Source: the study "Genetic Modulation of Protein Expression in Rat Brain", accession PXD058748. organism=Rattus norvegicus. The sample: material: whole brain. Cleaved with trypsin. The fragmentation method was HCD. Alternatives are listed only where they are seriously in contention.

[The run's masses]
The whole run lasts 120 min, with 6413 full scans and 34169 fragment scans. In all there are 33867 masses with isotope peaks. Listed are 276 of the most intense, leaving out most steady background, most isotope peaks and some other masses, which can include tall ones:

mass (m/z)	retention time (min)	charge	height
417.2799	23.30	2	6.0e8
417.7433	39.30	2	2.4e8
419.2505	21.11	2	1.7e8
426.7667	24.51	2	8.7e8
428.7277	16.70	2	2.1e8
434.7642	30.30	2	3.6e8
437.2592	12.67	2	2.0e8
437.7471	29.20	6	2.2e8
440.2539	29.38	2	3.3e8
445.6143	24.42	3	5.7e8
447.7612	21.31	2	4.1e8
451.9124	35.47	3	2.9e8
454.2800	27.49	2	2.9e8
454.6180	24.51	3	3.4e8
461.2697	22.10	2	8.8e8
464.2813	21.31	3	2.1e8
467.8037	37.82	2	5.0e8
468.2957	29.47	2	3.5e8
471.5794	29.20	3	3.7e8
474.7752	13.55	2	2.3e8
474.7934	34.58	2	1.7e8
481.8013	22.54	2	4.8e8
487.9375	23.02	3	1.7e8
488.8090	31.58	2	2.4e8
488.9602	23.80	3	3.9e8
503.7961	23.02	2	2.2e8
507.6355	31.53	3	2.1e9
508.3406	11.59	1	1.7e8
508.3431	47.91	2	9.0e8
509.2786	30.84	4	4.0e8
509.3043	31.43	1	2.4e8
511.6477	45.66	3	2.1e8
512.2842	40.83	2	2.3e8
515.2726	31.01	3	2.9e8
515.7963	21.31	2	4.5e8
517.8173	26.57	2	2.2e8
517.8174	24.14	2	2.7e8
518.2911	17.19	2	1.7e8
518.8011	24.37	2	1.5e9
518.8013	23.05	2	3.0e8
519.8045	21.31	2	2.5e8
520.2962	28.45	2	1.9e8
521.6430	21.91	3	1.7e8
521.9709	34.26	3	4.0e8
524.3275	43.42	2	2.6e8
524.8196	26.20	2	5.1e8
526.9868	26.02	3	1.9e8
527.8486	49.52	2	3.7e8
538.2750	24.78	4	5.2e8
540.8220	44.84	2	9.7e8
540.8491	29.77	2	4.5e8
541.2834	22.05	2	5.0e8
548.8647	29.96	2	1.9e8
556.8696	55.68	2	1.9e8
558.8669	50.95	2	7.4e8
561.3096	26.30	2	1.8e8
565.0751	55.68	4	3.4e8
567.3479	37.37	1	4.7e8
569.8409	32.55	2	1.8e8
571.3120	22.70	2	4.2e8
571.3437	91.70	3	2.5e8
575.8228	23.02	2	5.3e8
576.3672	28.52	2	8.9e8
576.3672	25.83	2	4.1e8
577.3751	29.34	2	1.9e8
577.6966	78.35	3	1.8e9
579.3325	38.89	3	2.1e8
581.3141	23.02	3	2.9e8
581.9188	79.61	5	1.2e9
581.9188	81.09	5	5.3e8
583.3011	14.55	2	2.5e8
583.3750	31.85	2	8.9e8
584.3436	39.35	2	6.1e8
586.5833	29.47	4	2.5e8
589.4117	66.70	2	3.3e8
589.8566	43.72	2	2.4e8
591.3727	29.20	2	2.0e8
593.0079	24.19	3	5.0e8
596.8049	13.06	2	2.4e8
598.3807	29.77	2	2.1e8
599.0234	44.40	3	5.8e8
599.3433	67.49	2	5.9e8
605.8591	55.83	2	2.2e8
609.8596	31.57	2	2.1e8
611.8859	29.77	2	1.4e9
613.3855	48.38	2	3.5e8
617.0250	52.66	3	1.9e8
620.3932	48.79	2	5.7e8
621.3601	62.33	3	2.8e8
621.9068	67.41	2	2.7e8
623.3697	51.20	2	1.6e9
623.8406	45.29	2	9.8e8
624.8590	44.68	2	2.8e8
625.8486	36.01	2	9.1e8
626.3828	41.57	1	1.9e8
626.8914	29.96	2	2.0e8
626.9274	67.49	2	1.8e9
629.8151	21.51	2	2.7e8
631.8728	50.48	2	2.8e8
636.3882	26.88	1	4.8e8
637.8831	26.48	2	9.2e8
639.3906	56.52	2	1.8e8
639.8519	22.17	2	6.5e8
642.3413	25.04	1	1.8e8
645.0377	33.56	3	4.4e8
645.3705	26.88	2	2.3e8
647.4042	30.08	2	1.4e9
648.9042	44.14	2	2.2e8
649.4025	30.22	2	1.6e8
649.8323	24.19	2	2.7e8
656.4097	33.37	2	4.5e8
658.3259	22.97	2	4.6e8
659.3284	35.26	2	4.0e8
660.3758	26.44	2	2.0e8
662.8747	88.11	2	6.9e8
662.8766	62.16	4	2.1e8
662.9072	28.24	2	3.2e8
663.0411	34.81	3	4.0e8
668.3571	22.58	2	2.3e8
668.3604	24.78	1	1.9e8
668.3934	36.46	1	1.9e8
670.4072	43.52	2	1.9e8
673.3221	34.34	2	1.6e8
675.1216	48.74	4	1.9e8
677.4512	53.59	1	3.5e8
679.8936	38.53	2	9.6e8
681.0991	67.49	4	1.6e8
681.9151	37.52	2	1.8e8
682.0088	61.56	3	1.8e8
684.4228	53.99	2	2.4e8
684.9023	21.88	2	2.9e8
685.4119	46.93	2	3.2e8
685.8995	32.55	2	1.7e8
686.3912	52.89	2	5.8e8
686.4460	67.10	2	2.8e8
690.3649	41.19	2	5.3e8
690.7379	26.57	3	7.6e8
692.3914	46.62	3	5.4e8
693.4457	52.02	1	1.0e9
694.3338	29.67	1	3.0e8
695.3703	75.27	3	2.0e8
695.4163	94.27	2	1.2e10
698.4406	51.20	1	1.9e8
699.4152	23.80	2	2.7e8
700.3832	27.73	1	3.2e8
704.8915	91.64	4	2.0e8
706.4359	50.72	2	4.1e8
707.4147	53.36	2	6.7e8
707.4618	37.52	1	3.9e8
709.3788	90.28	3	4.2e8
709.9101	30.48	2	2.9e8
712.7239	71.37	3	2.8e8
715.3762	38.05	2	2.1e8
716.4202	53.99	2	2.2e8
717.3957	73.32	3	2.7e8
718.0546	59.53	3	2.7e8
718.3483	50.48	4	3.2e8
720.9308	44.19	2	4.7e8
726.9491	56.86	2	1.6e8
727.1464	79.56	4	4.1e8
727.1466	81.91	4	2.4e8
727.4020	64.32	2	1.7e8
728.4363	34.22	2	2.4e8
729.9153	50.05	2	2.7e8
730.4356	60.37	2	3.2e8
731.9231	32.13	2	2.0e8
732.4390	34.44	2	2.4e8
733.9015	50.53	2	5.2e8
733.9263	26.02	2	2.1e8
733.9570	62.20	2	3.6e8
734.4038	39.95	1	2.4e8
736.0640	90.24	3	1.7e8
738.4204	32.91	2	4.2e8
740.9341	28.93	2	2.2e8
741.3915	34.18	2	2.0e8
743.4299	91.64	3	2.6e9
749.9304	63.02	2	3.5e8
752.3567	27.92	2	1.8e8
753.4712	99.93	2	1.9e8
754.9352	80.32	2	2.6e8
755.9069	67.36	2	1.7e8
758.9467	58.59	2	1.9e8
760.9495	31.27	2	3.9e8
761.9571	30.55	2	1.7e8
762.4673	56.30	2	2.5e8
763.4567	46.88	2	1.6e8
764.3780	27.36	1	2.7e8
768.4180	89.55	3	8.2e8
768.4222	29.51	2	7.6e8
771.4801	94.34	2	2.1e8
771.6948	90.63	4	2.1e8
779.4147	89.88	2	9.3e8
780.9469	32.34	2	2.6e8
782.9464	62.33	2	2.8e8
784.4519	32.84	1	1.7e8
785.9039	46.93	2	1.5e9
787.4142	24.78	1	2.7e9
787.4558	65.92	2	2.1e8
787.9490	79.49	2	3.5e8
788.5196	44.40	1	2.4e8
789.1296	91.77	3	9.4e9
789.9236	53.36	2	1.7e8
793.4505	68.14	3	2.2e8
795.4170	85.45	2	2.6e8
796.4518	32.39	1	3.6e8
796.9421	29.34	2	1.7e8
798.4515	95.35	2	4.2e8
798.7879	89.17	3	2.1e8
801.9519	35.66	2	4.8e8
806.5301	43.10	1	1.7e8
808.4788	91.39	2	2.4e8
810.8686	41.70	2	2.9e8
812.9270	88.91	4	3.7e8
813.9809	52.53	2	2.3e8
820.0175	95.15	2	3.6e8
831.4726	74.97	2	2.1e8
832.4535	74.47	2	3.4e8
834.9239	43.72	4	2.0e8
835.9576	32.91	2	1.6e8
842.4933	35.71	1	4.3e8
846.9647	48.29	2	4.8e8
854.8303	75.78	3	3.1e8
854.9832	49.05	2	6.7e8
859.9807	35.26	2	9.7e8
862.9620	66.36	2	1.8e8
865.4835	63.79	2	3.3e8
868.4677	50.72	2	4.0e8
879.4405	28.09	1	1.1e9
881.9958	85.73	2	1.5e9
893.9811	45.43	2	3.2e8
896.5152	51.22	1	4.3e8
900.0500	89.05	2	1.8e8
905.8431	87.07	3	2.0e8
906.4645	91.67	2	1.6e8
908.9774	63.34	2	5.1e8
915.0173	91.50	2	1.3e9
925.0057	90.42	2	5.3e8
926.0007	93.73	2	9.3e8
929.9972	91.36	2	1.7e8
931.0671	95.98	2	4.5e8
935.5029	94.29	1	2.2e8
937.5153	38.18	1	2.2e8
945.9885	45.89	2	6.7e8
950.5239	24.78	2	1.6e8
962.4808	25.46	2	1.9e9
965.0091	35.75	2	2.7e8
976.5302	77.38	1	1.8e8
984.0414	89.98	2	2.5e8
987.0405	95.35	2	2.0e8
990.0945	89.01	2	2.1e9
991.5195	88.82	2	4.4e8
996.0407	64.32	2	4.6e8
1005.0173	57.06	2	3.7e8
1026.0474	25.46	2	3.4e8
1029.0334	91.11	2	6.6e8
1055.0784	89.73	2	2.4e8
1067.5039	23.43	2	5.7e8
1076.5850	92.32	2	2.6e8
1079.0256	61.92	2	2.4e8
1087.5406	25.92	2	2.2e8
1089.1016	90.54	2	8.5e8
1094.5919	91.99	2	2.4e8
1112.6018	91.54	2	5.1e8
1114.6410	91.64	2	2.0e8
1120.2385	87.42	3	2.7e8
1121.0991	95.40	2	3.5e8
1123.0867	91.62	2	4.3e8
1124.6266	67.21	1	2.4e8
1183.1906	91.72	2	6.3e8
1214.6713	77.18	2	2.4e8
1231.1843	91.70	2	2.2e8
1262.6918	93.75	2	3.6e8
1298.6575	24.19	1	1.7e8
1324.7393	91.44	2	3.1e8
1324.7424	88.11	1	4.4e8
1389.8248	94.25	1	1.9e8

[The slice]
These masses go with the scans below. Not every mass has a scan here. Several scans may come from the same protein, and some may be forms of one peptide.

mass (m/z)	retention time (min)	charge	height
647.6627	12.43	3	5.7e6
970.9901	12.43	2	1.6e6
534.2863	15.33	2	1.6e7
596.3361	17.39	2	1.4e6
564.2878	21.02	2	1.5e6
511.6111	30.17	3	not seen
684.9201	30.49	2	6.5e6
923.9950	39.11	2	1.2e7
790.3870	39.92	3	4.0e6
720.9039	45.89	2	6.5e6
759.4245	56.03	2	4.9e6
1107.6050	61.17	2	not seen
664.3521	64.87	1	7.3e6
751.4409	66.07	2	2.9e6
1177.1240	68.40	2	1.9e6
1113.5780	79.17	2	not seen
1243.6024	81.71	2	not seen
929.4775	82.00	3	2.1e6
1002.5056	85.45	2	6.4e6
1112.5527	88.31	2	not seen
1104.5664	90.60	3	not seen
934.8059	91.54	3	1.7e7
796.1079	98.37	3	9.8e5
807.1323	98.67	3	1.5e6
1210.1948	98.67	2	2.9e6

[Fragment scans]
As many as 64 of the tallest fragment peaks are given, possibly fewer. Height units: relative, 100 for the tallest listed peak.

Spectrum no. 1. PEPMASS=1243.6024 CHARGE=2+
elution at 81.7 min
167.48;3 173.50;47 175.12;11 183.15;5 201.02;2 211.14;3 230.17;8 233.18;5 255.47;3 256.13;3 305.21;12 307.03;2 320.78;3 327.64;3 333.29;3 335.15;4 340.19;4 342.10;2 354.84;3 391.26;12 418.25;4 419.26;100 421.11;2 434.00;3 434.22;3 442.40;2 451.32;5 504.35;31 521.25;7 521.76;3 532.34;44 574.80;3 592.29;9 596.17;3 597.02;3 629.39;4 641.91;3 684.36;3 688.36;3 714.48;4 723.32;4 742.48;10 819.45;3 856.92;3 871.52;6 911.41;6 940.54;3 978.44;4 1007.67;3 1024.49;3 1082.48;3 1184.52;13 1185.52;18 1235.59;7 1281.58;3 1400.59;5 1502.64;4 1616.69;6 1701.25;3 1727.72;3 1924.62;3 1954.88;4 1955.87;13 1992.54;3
Suggested sequence: (+304.21)-NLPIENTTDC(+57.02)LSTMASVC(+57.02)R
ID confidence: 0.99
Interpreted peaks:
175.12 → y1
183.15 → int LP-CO
211.14 → int LP
305.21 → whole tag
335.15 → y2
340.19 → int PIE
391.26 → a1
419.26 → b1
434.22 → y3
504.35 → a2
521.25 → y4
532.34 → b2
592.29 → y5
629.39 → b3
714.48 → a4
723.32 → y6
742.48 → b4
871.52 → b5
911.41 → y8
1024.49 → y9
1184.52 → y10
1185.52 → y10 iso1
1400.59 → y12
1954.88 → y17

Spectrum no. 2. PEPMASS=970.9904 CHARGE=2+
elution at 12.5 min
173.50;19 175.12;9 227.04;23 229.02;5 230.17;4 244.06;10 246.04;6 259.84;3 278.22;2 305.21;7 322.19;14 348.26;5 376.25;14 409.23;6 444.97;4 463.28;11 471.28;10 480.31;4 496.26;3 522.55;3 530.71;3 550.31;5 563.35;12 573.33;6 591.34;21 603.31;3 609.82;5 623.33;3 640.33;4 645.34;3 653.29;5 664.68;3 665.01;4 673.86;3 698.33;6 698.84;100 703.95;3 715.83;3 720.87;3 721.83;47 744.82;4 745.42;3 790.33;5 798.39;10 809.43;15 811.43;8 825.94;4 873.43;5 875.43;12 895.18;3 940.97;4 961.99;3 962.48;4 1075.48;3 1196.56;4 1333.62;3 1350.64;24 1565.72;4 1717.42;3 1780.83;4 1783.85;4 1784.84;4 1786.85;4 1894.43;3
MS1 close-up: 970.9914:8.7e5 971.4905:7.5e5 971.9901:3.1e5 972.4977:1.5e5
Suggested sequence: (+304.21)-ASQPGPTAESQSSPHR
ID confidence: 0.99
Interpreted peaks:
175.12 → y1
305.21 → whole tag
348.26 → a1
376.25 → b1
409.23 → y3
463.28 → b2
496.26 → y4
563.35 → a3
573.33 → b3-H2O
591.34 → b3
745.42 → b5
798.39 → y7
961.99 → prec-H2O^2+
962.48 → prec-NH3^2+
1196.56 → y11
1333.62 → y13-NH3
1350.64 → y13
1565.72 → y15

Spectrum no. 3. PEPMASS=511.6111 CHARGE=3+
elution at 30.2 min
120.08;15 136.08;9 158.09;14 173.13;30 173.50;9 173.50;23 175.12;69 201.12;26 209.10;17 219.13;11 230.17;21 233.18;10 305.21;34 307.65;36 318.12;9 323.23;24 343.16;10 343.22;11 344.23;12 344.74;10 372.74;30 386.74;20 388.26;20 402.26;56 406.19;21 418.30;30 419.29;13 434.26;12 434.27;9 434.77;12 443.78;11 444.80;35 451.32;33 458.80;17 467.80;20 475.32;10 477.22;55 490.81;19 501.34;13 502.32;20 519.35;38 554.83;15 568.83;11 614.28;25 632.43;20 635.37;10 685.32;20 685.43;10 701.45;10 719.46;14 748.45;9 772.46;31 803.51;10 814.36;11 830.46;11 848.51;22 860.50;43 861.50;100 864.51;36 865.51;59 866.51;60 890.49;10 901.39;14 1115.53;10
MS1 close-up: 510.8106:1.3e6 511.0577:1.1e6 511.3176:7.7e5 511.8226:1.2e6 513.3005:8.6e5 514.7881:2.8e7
Suggested sequence: (+304.21)-LTLSEAHAAC(+57.02)R
ID confidence: 0.99
Interpreted peaks:
158.09 → y1-NH3
175.12 → y1
305.21 → whole tag
307.65 → y5^2+
318.12 → y2-NH3
343.16 → y6^2+
406.19 → y3
418.30 → b1
477.22 → y4
501.34 → b2-H2O
519.35 → b2
614.28 → y5
632.43 → b3
685.32 → y6
701.45 → b4-H2O
719.46 → b4
814.36 → y7
848.51 → b5
901.39 → y8
1115.53 → y10

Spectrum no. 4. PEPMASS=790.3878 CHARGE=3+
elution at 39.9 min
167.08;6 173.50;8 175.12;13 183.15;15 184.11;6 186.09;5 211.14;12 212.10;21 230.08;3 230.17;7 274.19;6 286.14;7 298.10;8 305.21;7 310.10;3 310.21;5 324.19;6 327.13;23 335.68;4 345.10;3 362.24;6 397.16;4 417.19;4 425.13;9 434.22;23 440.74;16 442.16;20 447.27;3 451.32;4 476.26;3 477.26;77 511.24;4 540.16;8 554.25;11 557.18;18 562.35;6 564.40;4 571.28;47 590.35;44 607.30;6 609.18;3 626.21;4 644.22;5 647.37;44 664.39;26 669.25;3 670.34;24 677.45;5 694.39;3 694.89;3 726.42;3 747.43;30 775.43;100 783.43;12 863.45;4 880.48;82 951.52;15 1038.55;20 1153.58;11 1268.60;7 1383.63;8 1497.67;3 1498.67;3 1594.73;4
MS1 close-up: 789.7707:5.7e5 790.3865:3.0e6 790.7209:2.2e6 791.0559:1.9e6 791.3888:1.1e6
Suggested sequence: (+304.21)-GDIGQPNDDDSAPLVHC(+57.02)VR
ID confidence: 0.99
Interpreted peaks:
175.12 → y1
183.15 → int PL-CO
184.11 → int PN-CO
186.09 → int GQ
211.14 → int PL
212.10 → int PN
230.08 → int ND
274.19 → y2
286.14 → y4^2+
298.10 → int HC(+57.02)
305.21 → whole tag
310.21 → int PLV
327.13 → int PND
335.68 → y5^2+
345.10 → int NDD
362.24 → b1
397.16 → int VHC(+57.02)
417.19 → y3-NH3
434.22 → y3
440.74 → y7^2+
442.16 → int PNDD
447.27 → int PLVH
476.26 → y8^2+
477.26 → b2
554.25 → y4-NH3
557.18 → int PNDDD
562.35 → a3
571.28 → y4
590.35 → b3
607.30 → int PLVHC(+57.02)
644.22 → int PNDDDS
647.37 → b4
670.34 → y5
747.43 → a5
775.43 → b5
783.43 → y6
863.45 → y7-NH3
880.48 → y7
951.52 → y8
1038.55 → y9
1153.58 → y10
1268.60 → y11
1383.63 → y12
1497.67 → y13
1498.67 → y13 iso1
1594.73 → y14

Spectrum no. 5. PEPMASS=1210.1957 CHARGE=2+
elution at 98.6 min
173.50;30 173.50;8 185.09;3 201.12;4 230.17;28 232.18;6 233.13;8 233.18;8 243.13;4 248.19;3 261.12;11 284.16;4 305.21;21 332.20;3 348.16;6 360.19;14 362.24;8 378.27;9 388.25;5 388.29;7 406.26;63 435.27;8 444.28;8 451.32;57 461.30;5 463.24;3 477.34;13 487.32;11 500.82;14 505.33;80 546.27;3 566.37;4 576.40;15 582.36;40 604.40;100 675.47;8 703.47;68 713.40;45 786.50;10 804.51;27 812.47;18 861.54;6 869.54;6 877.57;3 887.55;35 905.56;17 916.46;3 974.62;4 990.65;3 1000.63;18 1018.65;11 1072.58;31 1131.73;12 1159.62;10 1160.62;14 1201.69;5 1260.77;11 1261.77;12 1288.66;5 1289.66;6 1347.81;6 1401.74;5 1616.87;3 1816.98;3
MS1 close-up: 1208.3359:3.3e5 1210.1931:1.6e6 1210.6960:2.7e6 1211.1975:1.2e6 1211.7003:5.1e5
Suggested sequence: (+304.21)-TVVVTTILESPYVMMK(+304.21)
ID confidence: 0.99
Interpreted peaks:
185.09 → int SP
201.12 → int VT
233.13 → int PY-CO
243.13 → int LE
261.12 → int PY
305.21 → whole tag
348.16 → int SPY
360.19 → int PYV
378.27 → a1
406.26 → b1
451.32 → y1
477.34 → a2
487.32 → b2-H2O
505.33 → b2
576.40 → a3
582.36 → y2
604.40 → b3
675.47 → a4
703.47 → b4
713.40 → y3
786.50 → b5-H2O
804.51 → b5
812.47 → y4
877.57 → a6
887.55 → b6-H2O
905.56 → b6
990.65 → a7
1000.63 → b7-H2O
1018.65 → b7
1072.58 → y6
1131.73 → b8
1159.62 → y7
1160.62 → y7 iso1
1201.69 → prec-NH3^2+
1260.77 → b9
1261.77 → b9 iso1
1288.66 → y8
1289.66 → y8 iso1
1347.81 → b10
1401.74 → y9

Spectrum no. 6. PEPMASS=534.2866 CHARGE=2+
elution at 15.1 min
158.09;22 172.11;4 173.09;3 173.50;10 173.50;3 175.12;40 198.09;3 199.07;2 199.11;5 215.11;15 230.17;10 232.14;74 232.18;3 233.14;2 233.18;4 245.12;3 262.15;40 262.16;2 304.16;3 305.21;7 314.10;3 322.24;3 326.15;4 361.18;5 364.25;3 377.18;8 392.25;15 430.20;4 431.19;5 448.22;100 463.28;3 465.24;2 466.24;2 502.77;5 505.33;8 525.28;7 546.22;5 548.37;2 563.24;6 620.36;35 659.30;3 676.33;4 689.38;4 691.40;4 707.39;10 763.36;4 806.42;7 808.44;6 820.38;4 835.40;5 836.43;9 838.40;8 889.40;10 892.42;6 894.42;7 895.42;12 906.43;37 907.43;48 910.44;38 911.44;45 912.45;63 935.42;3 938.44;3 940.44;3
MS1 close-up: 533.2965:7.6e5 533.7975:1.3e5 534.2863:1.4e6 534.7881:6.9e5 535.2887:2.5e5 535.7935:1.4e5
Suggested sequence: (+304.21)-SLDSEGR
ID confidence: 0.50
Other candidates: (+304.21)-SIDSEGR 0.50
I/L variants: identical fragment masses.
Interpreted peaks for the first candidate:
158.09 → y1-NH3
175.12 → y1
215.11 → y2-NH3
232.14 → y2
305.21 → whole tag
361.18 → y3
364.25 → a1
392.25 → b1
430.20 → y4-H2O
431.19 → y4-NH3
448.22 → y4
505.33 → b2
525.28 → prec-H2O^2+
546.22 → y5-NH3
563.24 → y5
620.36 → b3
659.30 → y6-NH3
676.33 → y6
689.38 → b4-H2O
707.39 → b4
808.44 → a5
836.43 → b5

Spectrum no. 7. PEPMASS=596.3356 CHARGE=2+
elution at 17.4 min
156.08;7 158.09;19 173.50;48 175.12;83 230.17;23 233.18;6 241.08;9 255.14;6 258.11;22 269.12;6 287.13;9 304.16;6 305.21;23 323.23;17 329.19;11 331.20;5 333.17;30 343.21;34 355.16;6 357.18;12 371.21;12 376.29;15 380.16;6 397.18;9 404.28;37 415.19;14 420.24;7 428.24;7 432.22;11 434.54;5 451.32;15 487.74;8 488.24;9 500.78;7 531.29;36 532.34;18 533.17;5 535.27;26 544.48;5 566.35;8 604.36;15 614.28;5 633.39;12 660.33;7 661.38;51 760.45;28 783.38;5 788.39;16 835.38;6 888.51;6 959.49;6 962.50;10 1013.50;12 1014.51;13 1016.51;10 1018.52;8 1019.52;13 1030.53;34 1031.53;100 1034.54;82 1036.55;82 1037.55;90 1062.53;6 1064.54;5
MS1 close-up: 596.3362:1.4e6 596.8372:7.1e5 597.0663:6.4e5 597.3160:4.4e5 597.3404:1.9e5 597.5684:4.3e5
Suggested sequence: (+304.21)-VQEVQER
ID confidence: 0.99
Interpreted peaks:
158.09 → y1-NH3
175.12 → y1
287.13 → y2-NH3
304.16 → y2
305.21 → whole tag
357.18 → int QEV
376.29 → a1
404.28 → b1
415.19 → y3-NH3
432.22 → y3
531.29 → y4
532.34 → b2
633.39 → a3
660.33 → y5
661.38 → b3
760.45 → b4
788.39 → y6
888.51 → b5

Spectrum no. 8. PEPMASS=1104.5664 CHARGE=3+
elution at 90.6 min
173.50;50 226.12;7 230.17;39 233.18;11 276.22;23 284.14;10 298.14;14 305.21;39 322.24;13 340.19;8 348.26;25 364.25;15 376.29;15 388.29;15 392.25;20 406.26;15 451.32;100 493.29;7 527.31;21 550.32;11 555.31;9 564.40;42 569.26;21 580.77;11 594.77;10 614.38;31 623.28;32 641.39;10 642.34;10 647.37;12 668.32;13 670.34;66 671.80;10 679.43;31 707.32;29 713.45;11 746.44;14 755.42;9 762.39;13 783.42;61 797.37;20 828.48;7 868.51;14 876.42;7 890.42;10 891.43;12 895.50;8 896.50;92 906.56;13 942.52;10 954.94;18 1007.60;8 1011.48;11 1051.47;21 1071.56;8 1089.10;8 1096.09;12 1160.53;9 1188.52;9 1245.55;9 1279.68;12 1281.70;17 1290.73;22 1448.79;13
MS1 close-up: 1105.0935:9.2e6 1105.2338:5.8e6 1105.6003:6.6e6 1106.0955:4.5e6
Suggested sequence: (+304.21)-TSGPDEC(+57.02)HGPAPTPAELPWTNIDLK(+304.21)
ID confidence: 0.99
Interpreted peaks:
226.12 → int GPA
298.14 → int PAE
305.21 → whole tag
340.19 → int ELP
406.26 → b1
451.32 → y1
493.29 → b2
550.32 → b3
564.40 → y2
594.77 → b8^2+
623.28 → b9^2+
647.37 → b4
671.80 → b10^2+
679.43 → y3
707.32 → b11^2+
762.39 → b5
797.37 → b13-H2O^2+
890.42 → b15^2+
891.43 → b6
906.56 → y5
954.94 → b16^2+
1007.60 → y6
1011.48 → b17^2+
1051.47 → b7
1160.53 → a8
1188.52 → b8
1245.55 → b9
1290.73 → y8

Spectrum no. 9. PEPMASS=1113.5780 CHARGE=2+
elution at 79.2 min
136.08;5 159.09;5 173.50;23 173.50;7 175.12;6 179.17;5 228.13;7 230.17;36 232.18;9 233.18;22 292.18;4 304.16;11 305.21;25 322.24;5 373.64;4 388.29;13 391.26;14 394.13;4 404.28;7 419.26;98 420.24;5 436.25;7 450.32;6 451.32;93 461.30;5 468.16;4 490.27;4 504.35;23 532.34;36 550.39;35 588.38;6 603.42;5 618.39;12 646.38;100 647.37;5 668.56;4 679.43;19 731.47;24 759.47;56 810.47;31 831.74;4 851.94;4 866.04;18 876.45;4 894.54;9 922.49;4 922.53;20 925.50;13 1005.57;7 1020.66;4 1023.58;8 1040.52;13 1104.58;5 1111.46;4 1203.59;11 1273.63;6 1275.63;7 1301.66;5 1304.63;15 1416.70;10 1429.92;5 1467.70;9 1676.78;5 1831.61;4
Suggested sequence: (+304.21)-NINIYTYDDMEVK(+304.21)
ID confidence: 0.99
Interpreted peaks:
136.08 → immonium Y
228.13 → int IN
305.21 → whole tag
391.26 → a1
394.13 → int YDD
419.26 → b1
451.32 → y1
504.35 → a2
532.34 → b2
550.39 → y2
618.39 → a3
646.38 → b3
679.43 → y3
731.47 → a4
759.47 → b4
810.47 → y4
894.54 → a5
922.53 → b5
925.50 → y5
1005.57 → b6-H2O
1023.58 → b6
1040.52 → y6
1104.58 → prec-H2O^2+
1203.59 → y7
1301.66 → b8
1304.63 → y8
1416.70 → b9
1467.70 → y9
1676.78 → b11

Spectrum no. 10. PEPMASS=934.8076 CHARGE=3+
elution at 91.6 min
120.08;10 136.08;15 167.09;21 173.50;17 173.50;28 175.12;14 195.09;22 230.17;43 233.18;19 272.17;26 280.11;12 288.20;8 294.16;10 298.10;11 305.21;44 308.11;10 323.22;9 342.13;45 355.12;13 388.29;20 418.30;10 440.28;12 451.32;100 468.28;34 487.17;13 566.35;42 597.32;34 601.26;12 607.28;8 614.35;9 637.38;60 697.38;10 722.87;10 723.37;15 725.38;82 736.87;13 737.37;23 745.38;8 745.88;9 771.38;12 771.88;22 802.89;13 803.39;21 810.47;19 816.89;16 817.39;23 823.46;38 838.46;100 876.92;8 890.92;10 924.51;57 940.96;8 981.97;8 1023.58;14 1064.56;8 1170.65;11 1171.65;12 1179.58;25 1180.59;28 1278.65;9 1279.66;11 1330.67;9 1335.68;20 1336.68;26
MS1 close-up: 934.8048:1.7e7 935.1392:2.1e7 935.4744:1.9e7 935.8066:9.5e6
Suggested sequence: (+304.21)-YEQLPEDVGHC(+57.02)FVTWADK(+304.21)
ID confidence: 0.99
Interpreted peaks:
120.08 → immonium F
136.08 → immonium Y
167.09 → int GH-CO
195.09 → int GH
280.11 → int C(+57.02)F-CO
294.16 → int VGH
298.10 → int HC(+57.02)
305.21 → whole tag
308.11 → int C(+57.02)F
342.13 → int PED
355.12 → int GHC(+57.02)
440.28 → a1
451.32 → y1
468.28 → b1
566.35 → y2
597.32 → b2
637.38 → y3
697.38 → a3
725.38 → b3
736.87 → b10^2+
737.37 → b10^2+ iso1
810.47 → a4
816.89 → b11^2+
817.39 → b11^2+ iso1
823.46 → y4
838.46 → b4
924.51 → y5
981.97 → b14-NH3^2+
1023.58 → y6
1064.56 → b6
1170.65 → y7
1171.65 → y7 iso1
1179.58 → b7
1180.59 → b7 iso1
1278.65 → b8
1279.66 → b8 iso1
1330.67 → y8
1335.68 → b9
1336.68 → b9 iso1

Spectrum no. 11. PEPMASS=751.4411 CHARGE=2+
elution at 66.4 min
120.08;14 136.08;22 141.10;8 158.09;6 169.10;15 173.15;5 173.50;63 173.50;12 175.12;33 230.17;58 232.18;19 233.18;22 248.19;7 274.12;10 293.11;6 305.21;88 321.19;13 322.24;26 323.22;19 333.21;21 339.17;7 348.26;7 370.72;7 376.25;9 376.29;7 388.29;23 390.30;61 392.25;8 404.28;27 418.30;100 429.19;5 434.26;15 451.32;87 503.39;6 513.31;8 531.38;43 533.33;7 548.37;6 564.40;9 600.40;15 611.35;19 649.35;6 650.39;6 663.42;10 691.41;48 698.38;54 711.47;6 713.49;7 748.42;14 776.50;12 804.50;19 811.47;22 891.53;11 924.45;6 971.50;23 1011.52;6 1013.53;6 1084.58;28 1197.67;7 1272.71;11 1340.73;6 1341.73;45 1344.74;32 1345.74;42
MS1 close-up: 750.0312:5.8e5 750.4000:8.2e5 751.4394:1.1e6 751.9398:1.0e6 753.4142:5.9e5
Suggested sequence: (+304.21)-ILC(+57.02)ISC(+57.02)K(+304.21)
ID confidence: 0.99
Interpreted peaks:
305.21 → whole tag
390.30 → a1
418.30 → b1
451.32 → y1
503.39 → a2
531.38 → b2
611.35 → y2
663.42 → a3
691.41 → b3
698.38 → y3
776.50 → a4
804.50 → b4
811.47 → y4
891.53 → b5
971.50 → y5
1084.58 → y6

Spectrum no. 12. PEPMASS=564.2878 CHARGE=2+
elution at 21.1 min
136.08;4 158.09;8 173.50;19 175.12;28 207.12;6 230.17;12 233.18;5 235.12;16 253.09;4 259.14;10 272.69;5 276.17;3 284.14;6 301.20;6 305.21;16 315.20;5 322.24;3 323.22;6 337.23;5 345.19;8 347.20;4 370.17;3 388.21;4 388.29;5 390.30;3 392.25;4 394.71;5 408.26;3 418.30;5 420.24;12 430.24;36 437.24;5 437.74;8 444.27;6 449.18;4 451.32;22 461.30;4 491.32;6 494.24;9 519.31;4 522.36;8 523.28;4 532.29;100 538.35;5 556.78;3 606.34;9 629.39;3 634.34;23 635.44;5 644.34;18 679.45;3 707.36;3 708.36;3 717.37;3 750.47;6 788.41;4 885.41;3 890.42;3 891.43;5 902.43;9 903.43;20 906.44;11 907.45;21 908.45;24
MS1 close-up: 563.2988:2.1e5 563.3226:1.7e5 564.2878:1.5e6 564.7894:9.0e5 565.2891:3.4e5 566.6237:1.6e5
Suggested sequence: (+304.21)-DVDM(+15.99)ATR
ID confidence: 0.99
Interpreted peaks:
158.09 → y1-NH3
175.12 → y1
259.14 → y2-NH3
276.17 → y2
305.21 → whole tag
347.20 → y3
392.25 → a1
420.24 → b1
430.24 → y4-CH4SO
491.32 → a2
494.24 → y4
519.31 → b2
532.29 → prec-CH4SO^2+
606.34 → a3
634.34 → b3
644.34 → y6-CH4SO
717.37 → b4-CH4SO
788.41 → b5-CH4SO

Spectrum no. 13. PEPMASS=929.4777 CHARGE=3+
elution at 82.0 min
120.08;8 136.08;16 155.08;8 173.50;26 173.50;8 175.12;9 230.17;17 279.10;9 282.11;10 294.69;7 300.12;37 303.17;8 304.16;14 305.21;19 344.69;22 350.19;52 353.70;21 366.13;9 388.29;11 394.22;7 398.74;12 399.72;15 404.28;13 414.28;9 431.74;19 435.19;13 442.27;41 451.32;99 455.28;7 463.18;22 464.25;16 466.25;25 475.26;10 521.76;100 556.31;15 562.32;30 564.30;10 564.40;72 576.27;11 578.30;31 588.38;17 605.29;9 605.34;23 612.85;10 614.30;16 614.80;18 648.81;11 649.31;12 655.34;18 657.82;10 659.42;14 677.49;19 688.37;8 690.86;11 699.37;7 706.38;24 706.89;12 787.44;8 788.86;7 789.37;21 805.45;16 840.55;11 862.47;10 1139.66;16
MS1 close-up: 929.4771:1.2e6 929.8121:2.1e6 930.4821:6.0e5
Suggested sequence: (+304.21)-HYTVGSYDSFDAPSDYIIK(+304.21)
ID confidence: 0.99
Interpreted peaks:
120.08 → immonium F
136.08 → immonium Y
279.10 → int YD
282.11 → int PSD-H2O
300.12 → int PSD
303.17 → b2^2+
305.21 → whole tag
344.69 → b3-H2O^2+
353.70 → b3^2+
366.13 → int SYD
394.22 → b4-H2O^2+
414.28 → a1
431.74 → b5^2+
442.27 → b1
451.32 → y1
463.18 → int PSDY
466.25 → b6-H2O^2+
475.26 → b6^2+
564.40 → y2
576.27 → int PSDYI
605.29 → b8-H2O^2+
605.34 → b2
614.30 → b8^2+
614.80 → b8^2+ iso1
648.81 → b9-H2O^2+
649.31 → b9-H2O^2+ iso1
657.82 → b9^2+
677.49 → y3
688.37 → b3-H2O
706.38 → b3
787.44 → b4-H2O
788.86 → b11^2+
805.45 → b4
840.55 → y4
862.47 → b5
1139.66 → y7

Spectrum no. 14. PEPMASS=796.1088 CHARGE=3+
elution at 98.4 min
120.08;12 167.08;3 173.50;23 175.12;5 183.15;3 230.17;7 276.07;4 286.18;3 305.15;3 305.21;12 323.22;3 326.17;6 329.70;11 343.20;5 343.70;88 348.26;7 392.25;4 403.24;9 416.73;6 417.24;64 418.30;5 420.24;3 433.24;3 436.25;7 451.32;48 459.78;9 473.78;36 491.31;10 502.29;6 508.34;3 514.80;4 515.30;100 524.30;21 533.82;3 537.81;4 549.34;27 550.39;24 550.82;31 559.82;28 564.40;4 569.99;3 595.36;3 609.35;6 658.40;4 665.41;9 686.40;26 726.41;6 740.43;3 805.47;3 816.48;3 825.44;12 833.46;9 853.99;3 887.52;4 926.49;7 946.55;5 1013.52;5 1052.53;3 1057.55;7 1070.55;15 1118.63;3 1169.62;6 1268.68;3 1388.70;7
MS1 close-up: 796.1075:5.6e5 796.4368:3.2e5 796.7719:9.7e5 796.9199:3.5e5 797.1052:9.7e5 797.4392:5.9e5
Suggested sequence: (+304.21)-MLHFLTAVVGSTC(+57.02)DVK(+304.21)
ID confidence: 0.99
Interpreted peaks:
120.08 → immonium F
276.07 → int C(+57.02)D
286.18 → int LTA
305.21 → whole tag
343.70 → b3^2+
417.24 → b4^2+
433.24 → int FLTA
436.25 → b1
451.32 → y1
473.78 → b5^2+
515.30 → b6-H2O^2+
524.30 → b6^2+
549.34 → b2
550.39 → y2
550.82 → b7-H2O^2+
559.82 → b7^2+
609.35 → b8^2+
658.40 → a3
665.41 → y3
686.40 → b3
805.47 → a4
825.44 → y4
833.46 → b4
926.49 → y5
946.55 → b5
1013.52 → y6
1052.53 → y7-H2O
1070.55 → y7
1118.63 → b7
1169.62 → y8
1268.68 → y9

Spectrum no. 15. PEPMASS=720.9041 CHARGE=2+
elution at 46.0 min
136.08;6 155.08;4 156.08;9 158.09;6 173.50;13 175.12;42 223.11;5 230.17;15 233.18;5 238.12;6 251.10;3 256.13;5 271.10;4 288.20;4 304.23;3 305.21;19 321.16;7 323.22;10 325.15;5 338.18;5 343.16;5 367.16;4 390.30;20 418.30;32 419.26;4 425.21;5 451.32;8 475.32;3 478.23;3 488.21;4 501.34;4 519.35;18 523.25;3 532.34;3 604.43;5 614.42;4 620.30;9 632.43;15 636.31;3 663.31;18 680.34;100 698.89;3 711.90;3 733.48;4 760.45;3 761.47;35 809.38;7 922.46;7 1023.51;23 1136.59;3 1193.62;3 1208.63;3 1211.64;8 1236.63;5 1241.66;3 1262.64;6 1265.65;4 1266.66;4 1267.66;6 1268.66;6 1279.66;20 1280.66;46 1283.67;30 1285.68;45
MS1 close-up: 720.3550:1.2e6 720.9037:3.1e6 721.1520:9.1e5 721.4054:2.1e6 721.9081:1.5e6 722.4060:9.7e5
Suggested sequence: (+304.21)-ITIEPGTSYR
ID confidence: 0.99
Interpreted peaks:
136.08 → immonium Y
155.08 → int PG
158.09 → y1-NH3
175.12 → y1
223.11 → int SY-CO
238.12 → int PGT-H2O
251.10 → int SY
256.13 → int PGT
305.21 → whole tag
321.16 → y2-NH3
338.18 → y2
343.16 → int PGTS
390.30 → a1
418.30 → b1
425.21 → y3
501.34 → b2-H2O
519.35 → b2
604.43 → a3
614.42 → b3-H2O
632.43 → b3
663.31 → y6-NH3
680.34 → y6
711.90 → prec-H2O^2+
733.48 → a4
761.47 → b4
809.38 → y7
922.46 → y8
1023.51 → y9

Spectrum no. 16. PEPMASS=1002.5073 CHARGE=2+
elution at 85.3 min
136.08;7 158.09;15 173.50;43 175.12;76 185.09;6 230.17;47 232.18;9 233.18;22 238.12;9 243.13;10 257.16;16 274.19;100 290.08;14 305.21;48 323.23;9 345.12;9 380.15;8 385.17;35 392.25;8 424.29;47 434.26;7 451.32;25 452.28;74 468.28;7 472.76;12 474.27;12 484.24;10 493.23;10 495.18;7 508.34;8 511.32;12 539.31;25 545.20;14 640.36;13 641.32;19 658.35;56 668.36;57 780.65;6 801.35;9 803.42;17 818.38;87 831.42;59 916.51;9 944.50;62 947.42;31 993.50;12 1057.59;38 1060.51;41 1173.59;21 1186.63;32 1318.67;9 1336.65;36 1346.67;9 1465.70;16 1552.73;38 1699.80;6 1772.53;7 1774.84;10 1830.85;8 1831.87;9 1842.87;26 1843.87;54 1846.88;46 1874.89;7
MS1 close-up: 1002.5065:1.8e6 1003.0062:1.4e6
Suggested sequence: (+304.21)-FSEYLLEC(+57.02)PSAEVR
ID confidence: 0.99
Interpreted peaks:
136.08 → immonium Y
158.09 → y1-NH3
175.12 → y1
185.09 → int PS
243.13 → int LE
257.16 → y2-NH3
274.19 → y2
290.08 → int EC(+57.02)
305.21 → whole tag
345.12 → int C(+57.02)PS
380.15 → int SEY
385.17 → int PSAE
424.29 → a1
452.28 → b1
474.27 → y4
484.24 → int PSAEV
493.23 → int SEYL
511.32 → a2
539.31 → b2
640.36 → a3
641.32 → y6-NH3
658.35 → y6
668.36 → b3
801.35 → y7-NH3
803.42 → a4
818.38 → y7
831.42 → b4
916.51 → a5
944.50 → b5
947.42 → y8
993.50 → prec-H2O^2+
1057.59 → b6
1060.51 → y9
1173.59 → y10
1186.63 → b7
1318.67 → a8
1336.65 → y11
1346.67 → b8
1465.70 → y12
1552.73 → y13

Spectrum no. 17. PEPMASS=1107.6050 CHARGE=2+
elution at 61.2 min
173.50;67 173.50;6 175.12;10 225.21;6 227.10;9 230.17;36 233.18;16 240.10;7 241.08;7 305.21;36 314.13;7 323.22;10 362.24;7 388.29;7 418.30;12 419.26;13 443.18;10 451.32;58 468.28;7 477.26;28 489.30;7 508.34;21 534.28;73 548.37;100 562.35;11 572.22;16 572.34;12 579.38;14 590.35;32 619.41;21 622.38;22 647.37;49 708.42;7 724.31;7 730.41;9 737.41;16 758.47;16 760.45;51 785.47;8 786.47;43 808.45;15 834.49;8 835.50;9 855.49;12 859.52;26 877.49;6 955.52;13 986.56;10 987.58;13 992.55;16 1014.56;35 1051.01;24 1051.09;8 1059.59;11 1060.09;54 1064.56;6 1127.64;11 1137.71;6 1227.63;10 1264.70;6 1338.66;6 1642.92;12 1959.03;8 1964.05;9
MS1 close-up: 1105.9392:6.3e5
Suggested sequence: (+304.21)-GGDIIVQNSAFADNGK(+304.21)
ID confidence: 0.99
Interpreted peaks:
305.21 → whole tag
362.24 → b1
419.26 → b2
451.32 → y1
508.34 → y2
534.28 → b3
622.38 → y3
647.37 → b4
737.41 → y4
760.45 → b5
808.45 → y5
859.52 → b6
955.52 → y6
987.58 → b7
1227.63 → y9
1338.66 → y10-NH3

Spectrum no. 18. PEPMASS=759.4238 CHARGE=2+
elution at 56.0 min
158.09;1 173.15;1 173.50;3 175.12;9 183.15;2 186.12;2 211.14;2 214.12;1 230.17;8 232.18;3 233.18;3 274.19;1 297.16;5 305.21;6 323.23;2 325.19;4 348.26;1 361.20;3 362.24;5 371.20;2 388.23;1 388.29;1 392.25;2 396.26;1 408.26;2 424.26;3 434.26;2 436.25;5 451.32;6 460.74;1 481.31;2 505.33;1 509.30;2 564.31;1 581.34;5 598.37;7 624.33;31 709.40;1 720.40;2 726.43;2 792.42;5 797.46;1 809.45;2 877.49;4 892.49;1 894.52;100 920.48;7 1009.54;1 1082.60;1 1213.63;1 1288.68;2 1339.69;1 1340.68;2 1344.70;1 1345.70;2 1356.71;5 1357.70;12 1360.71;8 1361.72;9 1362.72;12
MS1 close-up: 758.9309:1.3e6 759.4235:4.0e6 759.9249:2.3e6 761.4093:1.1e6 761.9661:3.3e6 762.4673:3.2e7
Suggested sequence: (+304.21)-GFDPAQPLNVR
ID confidence: 0.99
Interpreted peaks:
158.09 → y1-NH3
175.12 → y1
183.15 → int PL-CO
186.12 → int NV-CO
211.14 → int PL
214.12 → int NV
274.19 → y2
297.16 → int PAQ
305.21 → whole tag
325.19 → int PLN
362.24 → b1
371.20 → y3-NH3
388.23 → y3
424.26 → int PLNV
481.31 → a2
509.30 → b2
581.34 → y5-NH3
598.37 → y5
624.33 → b3
709.40 → y6-NH3
726.43 → y6
792.42 → b5
797.46 → y7
877.49 → y8-NH3
892.49 → a6
894.52 → y8
920.48 → b6
1009.54 → y9

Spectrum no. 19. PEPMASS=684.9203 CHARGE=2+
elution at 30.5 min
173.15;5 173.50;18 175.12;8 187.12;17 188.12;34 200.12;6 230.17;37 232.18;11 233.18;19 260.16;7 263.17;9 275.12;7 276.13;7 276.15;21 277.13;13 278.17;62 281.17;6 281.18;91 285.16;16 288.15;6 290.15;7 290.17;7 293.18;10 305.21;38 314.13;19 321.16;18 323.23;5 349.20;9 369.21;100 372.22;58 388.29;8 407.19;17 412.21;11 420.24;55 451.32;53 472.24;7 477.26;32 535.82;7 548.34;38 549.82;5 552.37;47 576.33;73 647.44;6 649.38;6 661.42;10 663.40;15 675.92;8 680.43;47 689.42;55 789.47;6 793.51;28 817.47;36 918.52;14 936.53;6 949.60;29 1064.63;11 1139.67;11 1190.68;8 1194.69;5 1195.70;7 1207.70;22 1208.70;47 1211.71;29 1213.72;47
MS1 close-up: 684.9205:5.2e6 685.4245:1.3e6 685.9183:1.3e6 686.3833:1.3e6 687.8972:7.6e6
Suggested sequence: (+304.21)-DGVIQTK(+304.21)
ID confidence: 0.99
Interpreted peaks:
305.21 → whole tag
420.24 → b1
451.32 → y1
477.26 → b2
548.34 → a3
552.37 → y2
576.33 → b3
661.42 → a4
663.40 → y3-NH3
675.92 → prec-H2O^2+
680.43 → y3
689.42 → b4
793.51 → y4
817.47 → b5
918.52 → b6
949.60 → y6

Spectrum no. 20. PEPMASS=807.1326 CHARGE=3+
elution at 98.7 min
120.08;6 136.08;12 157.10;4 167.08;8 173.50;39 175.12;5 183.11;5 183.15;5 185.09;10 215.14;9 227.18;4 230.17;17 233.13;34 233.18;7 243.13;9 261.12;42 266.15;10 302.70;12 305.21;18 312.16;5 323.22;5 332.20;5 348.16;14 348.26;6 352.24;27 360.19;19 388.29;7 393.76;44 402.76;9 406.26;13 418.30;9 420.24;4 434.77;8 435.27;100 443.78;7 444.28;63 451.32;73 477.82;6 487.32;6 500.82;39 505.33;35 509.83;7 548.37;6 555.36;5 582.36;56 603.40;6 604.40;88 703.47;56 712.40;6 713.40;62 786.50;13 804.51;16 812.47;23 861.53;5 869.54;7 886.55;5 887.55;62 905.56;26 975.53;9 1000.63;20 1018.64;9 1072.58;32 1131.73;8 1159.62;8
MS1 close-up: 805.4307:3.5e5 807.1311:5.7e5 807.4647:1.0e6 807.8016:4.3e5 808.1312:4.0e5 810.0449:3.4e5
Same neutral mass as scan 5, in a different charge state and at about the same time. The peaks in common include that scan's b7, b8, y1, y2, y3, y4, y6 and y7.
Suggested sequence: (+304.21)-TVVVTTILESPYVMMK(+304.21)
ID confidence: 0.99
Interpreted peaks:
136.08 → immonium Y
157.10 → int SP-CO
167.08 → int SP-H2O
185.09 → int SP
215.14 → int TI
227.18 → int IL
233.13 → int PY-CO
243.13 → int LE
261.12 → int PY
305.21 → whole tag
348.16 → int SPY
360.19 → int PYV
406.26 → b1
451.32 → y1
487.32 → b2-H2O
505.33 → b2
582.36 → y2
604.40 → b3
703.47 → b4
713.40 → y3
786.50 → b5-H2O
804.51 → b5
812.47 → y4
887.55 → b6-H2O
905.56 → b6
975.53 → y5
1000.63 → b7-H2O
1018.64 → b7
1072.58 → y6
1131.73 → b8
1159.62 → y7

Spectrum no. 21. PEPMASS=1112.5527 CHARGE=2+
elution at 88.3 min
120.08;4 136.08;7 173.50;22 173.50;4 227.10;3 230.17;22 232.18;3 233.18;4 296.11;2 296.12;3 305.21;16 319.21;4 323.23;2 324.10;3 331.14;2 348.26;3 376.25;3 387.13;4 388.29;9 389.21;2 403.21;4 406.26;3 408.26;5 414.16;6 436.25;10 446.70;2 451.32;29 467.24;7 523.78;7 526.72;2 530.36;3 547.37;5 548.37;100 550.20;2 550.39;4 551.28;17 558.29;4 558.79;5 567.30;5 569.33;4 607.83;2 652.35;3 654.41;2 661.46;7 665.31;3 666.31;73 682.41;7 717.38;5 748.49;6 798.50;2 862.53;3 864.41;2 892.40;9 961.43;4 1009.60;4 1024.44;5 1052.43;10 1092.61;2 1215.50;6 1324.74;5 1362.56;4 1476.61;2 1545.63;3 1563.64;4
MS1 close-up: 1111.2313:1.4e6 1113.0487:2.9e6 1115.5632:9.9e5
Suggested sequence: (+304.21)-MDDPEC(+57.02)YFNSLPK(+304.21)
ID confidence: 0.99
Interpreted peaks:
120.08 → immonium F
136.08 → immonium Y
227.10 → int PE
296.11 → int C(+57.02)Y-CO
305.21 → whole tag
324.10 → int C(+57.02)Y
387.13 → int PEC(+57.02)
408.26 → a1
436.25 → b1
451.32 → y1
530.36 → y2-H2O
548.37 → y2
550.20 → int PEC(+57.02)Y
551.28 → b2
661.46 → y3
666.31 → b3
748.49 → y4
862.53 → y5
864.41 → a5
892.40 → b5
1009.60 → y6
1024.44 → a6
1052.43 → b6
1215.50 → b7
1362.56 → b8
1476.61 → b9
1545.63 → b10-H2O
1563.64 → b10

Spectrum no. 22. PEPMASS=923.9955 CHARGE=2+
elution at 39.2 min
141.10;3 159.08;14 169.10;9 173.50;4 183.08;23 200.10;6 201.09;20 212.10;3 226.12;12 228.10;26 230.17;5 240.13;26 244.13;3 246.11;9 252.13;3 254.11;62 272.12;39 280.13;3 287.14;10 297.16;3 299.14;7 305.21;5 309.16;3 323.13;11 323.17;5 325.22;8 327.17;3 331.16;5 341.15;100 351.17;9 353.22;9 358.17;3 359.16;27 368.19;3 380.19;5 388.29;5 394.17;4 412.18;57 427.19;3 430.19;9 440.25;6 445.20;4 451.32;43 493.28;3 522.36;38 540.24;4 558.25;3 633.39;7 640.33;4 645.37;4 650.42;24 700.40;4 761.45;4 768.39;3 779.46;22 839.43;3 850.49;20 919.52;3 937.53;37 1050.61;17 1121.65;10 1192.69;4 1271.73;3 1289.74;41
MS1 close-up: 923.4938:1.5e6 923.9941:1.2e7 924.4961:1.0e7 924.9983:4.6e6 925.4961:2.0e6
Suggested sequence: (+42.01)-ASASAQPAALSAEQAK(+304.21)
ID confidence: 0.99
Interpreted peaks:
141.10 → int PA-CO
159.08 → int SA
169.10 → int PA
183.08 → b2-H2O
200.10 → int AQ
201.09 → b2
226.12 → int QP
228.10 → int SAS-H2O
240.13 → int PAA
244.13 → a3
246.11 → int SAS
254.11 → b3-H2O
272.12 → b3
287.14 → int SAQ
297.16 → int AQP
305.21 → whole tag
331.16 → a4
341.15 → b4-H2O
353.22 → int PAAL
358.17 → int ASAQ
359.16 → b4
368.19 → int AQPA
412.18 → b5-H2O
430.19 → b5
440.25 → int PAALS
451.32 → y1
522.36 → y2
540.24 → b6-H2O
558.25 → b6
633.39 → y3-NH3
645.37 → y10^2+
650.42 → y3
700.40 → y11-H2O^2+
761.45 → y4-H2O
779.46 → y4
850.49 → y5
919.52 → y6-H2O
937.53 → y6
1050.61 → y7
1121.65 → y8
1192.69 → y9
1271.73 → y10-H2O
1289.74 → y10

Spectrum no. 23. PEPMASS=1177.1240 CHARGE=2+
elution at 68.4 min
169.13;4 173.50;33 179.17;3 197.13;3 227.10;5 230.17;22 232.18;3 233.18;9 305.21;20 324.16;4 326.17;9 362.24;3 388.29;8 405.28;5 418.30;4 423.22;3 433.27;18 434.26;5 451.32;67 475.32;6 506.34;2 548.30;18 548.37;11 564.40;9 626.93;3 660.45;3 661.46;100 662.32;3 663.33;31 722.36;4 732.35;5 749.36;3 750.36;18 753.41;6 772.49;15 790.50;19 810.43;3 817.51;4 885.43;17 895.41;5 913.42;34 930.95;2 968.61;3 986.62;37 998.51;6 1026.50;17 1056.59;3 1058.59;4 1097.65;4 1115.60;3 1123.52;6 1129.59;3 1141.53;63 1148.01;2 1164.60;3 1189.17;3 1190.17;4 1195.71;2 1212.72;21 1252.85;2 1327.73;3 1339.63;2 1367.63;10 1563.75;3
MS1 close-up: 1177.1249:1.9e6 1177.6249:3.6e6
Suggested sequence: (+304.21)-QDDSYIDPEPVEPLK(+304.21)
ID confidence: 0.99
Interpreted peaks:
169.13 → int PV-CO
197.13 → int PV
227.10 → int PE
305.21 → whole tag
324.16 → int PEP
326.17 → int IDP
405.28 → a1
423.22 → int PEPV
433.27 → b1
451.32 → y1
548.30 → b2
564.40 → y2
661.46 → y3
663.33 → b3
722.36 → a4
732.35 → b4-H2O
750.36 → b4
772.49 → y4-H2O
790.50 → y4
885.43 → a5
895.41 → b5-H2O
913.42 → b5
968.61 → y6-H2O
986.62 → y6
998.51 → a6
1026.50 → b6
1097.65 → y7-H2O
1123.52 → b7-H2O
1141.53 → b7
1212.72 → y8
1327.73 → y9
1339.63 → a9
1367.63 → b9
1563.75 → b11

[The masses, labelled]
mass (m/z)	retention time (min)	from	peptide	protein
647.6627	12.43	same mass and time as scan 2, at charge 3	(+304.21)-ASQPGPTAESQSSPHR	Epb41l2
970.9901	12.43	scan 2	(+304.21)-ASQPGPTAESQSSPHR	Epb41l2
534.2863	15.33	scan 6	(+304.21)-SLDSEGR (I or L uncertain)	Ankrd50
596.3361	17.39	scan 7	(+304.21)-VQEVQER	Usp9x
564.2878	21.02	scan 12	(+304.21)-DVDM(+15.99)ATR	Trio
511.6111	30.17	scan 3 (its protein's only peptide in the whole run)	(+304.21)-LTLSEAHAAC(+57.02)R	Hapln2 (rests on one peptide)
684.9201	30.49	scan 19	(+304.21)-DGVIQTK(+304.21)	Osbpl8
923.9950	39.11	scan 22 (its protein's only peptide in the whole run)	(+42.01)-ASASAQPAALSAEQAK(+304.21)	Grcc10 (rests on one peptide)
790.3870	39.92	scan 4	(+304.21)-GDIGQPNDDDSAPLVHC(+57.02)VR	Htt
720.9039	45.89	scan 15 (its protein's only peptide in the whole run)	(+304.21)-ITIEPGTSYR	Ptprd (rests on one peptide)
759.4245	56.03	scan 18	(+304.21)-GFDPAQPLNVR	Nup160
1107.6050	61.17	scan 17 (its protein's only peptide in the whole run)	(+304.21)-GGDIIVQNSAFADNGK(+304.21)	Cemip2 (rests on one peptide)
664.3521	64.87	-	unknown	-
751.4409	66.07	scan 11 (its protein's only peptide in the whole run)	(+304.21)-ILC(+57.02)ISC(+57.02)K(+304.21)	Scn1b (rests on one peptide)
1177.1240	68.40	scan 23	(+304.21)-QDDSYIDPEPVEPLK(+304.21)	Osbpl8
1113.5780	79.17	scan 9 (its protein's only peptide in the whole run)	(+304.21)-NINIYTYDDMEVK(+304.21)	Stmn2 (rests on one peptide)
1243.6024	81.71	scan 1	(+304.21)-NLPIENTTDC(+57.02)LSTMASVC(+57.02)R	Cyrib
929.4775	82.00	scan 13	(+304.21)-HYTVGSYDSFDAPSDYIIK(+304.21)	Shank1
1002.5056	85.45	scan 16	(+304.21)-FSEYLLEC(+57.02)PSAEVR	Usp9x
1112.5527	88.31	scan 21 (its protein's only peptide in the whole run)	(+304.21)-MDDPEC(+57.02)YFNSLPK(+304.21)	Kyat3 (rests on one peptide)
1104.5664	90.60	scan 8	(+304.21)-TSGPDEC(+57.02)HGPAPTPAELPWTNIDLK(+304.21)	Tecpr1
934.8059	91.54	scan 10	(+304.21)-YEQLPEDVGHC(+57.02)FVTWADK(+304.21)	Trio (or a close relative)
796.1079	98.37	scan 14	(+304.21)-MLHFLTAVVGSTC(+57.02)DVK(+304.21)	Atxn2l
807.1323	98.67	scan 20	(+304.21)-TVVVTTILESPYVMMK(+304.21)	Gria2 (or a close relative)
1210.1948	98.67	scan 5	(+304.21)-TVVVTTILESPYVMMK(+304.21)	Gria2 (or a close relative)

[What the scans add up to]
- Scans 7 and 16: 2 peptides of ubiquitinyl hydrolase 1 (Usp9x, A0A0G2K2C7). These scans cover residues 656-662 and 2105-2118 of its 2559 residues.
- Scans 10 and 12: 2 peptides of Triple functional domain protein (Trio, F1M0Z1). These scans cover residues 871-877 and 1362-1379 of its 3100 residues. 1 of the peptides could also come from a close relative.
- Scans 19 and 23: 2 peptides of Oxysterol-binding protein (Osbpl8, A0A0G2JXN8). These scans cover residues 382-396 and 784-790 of its 910 residues.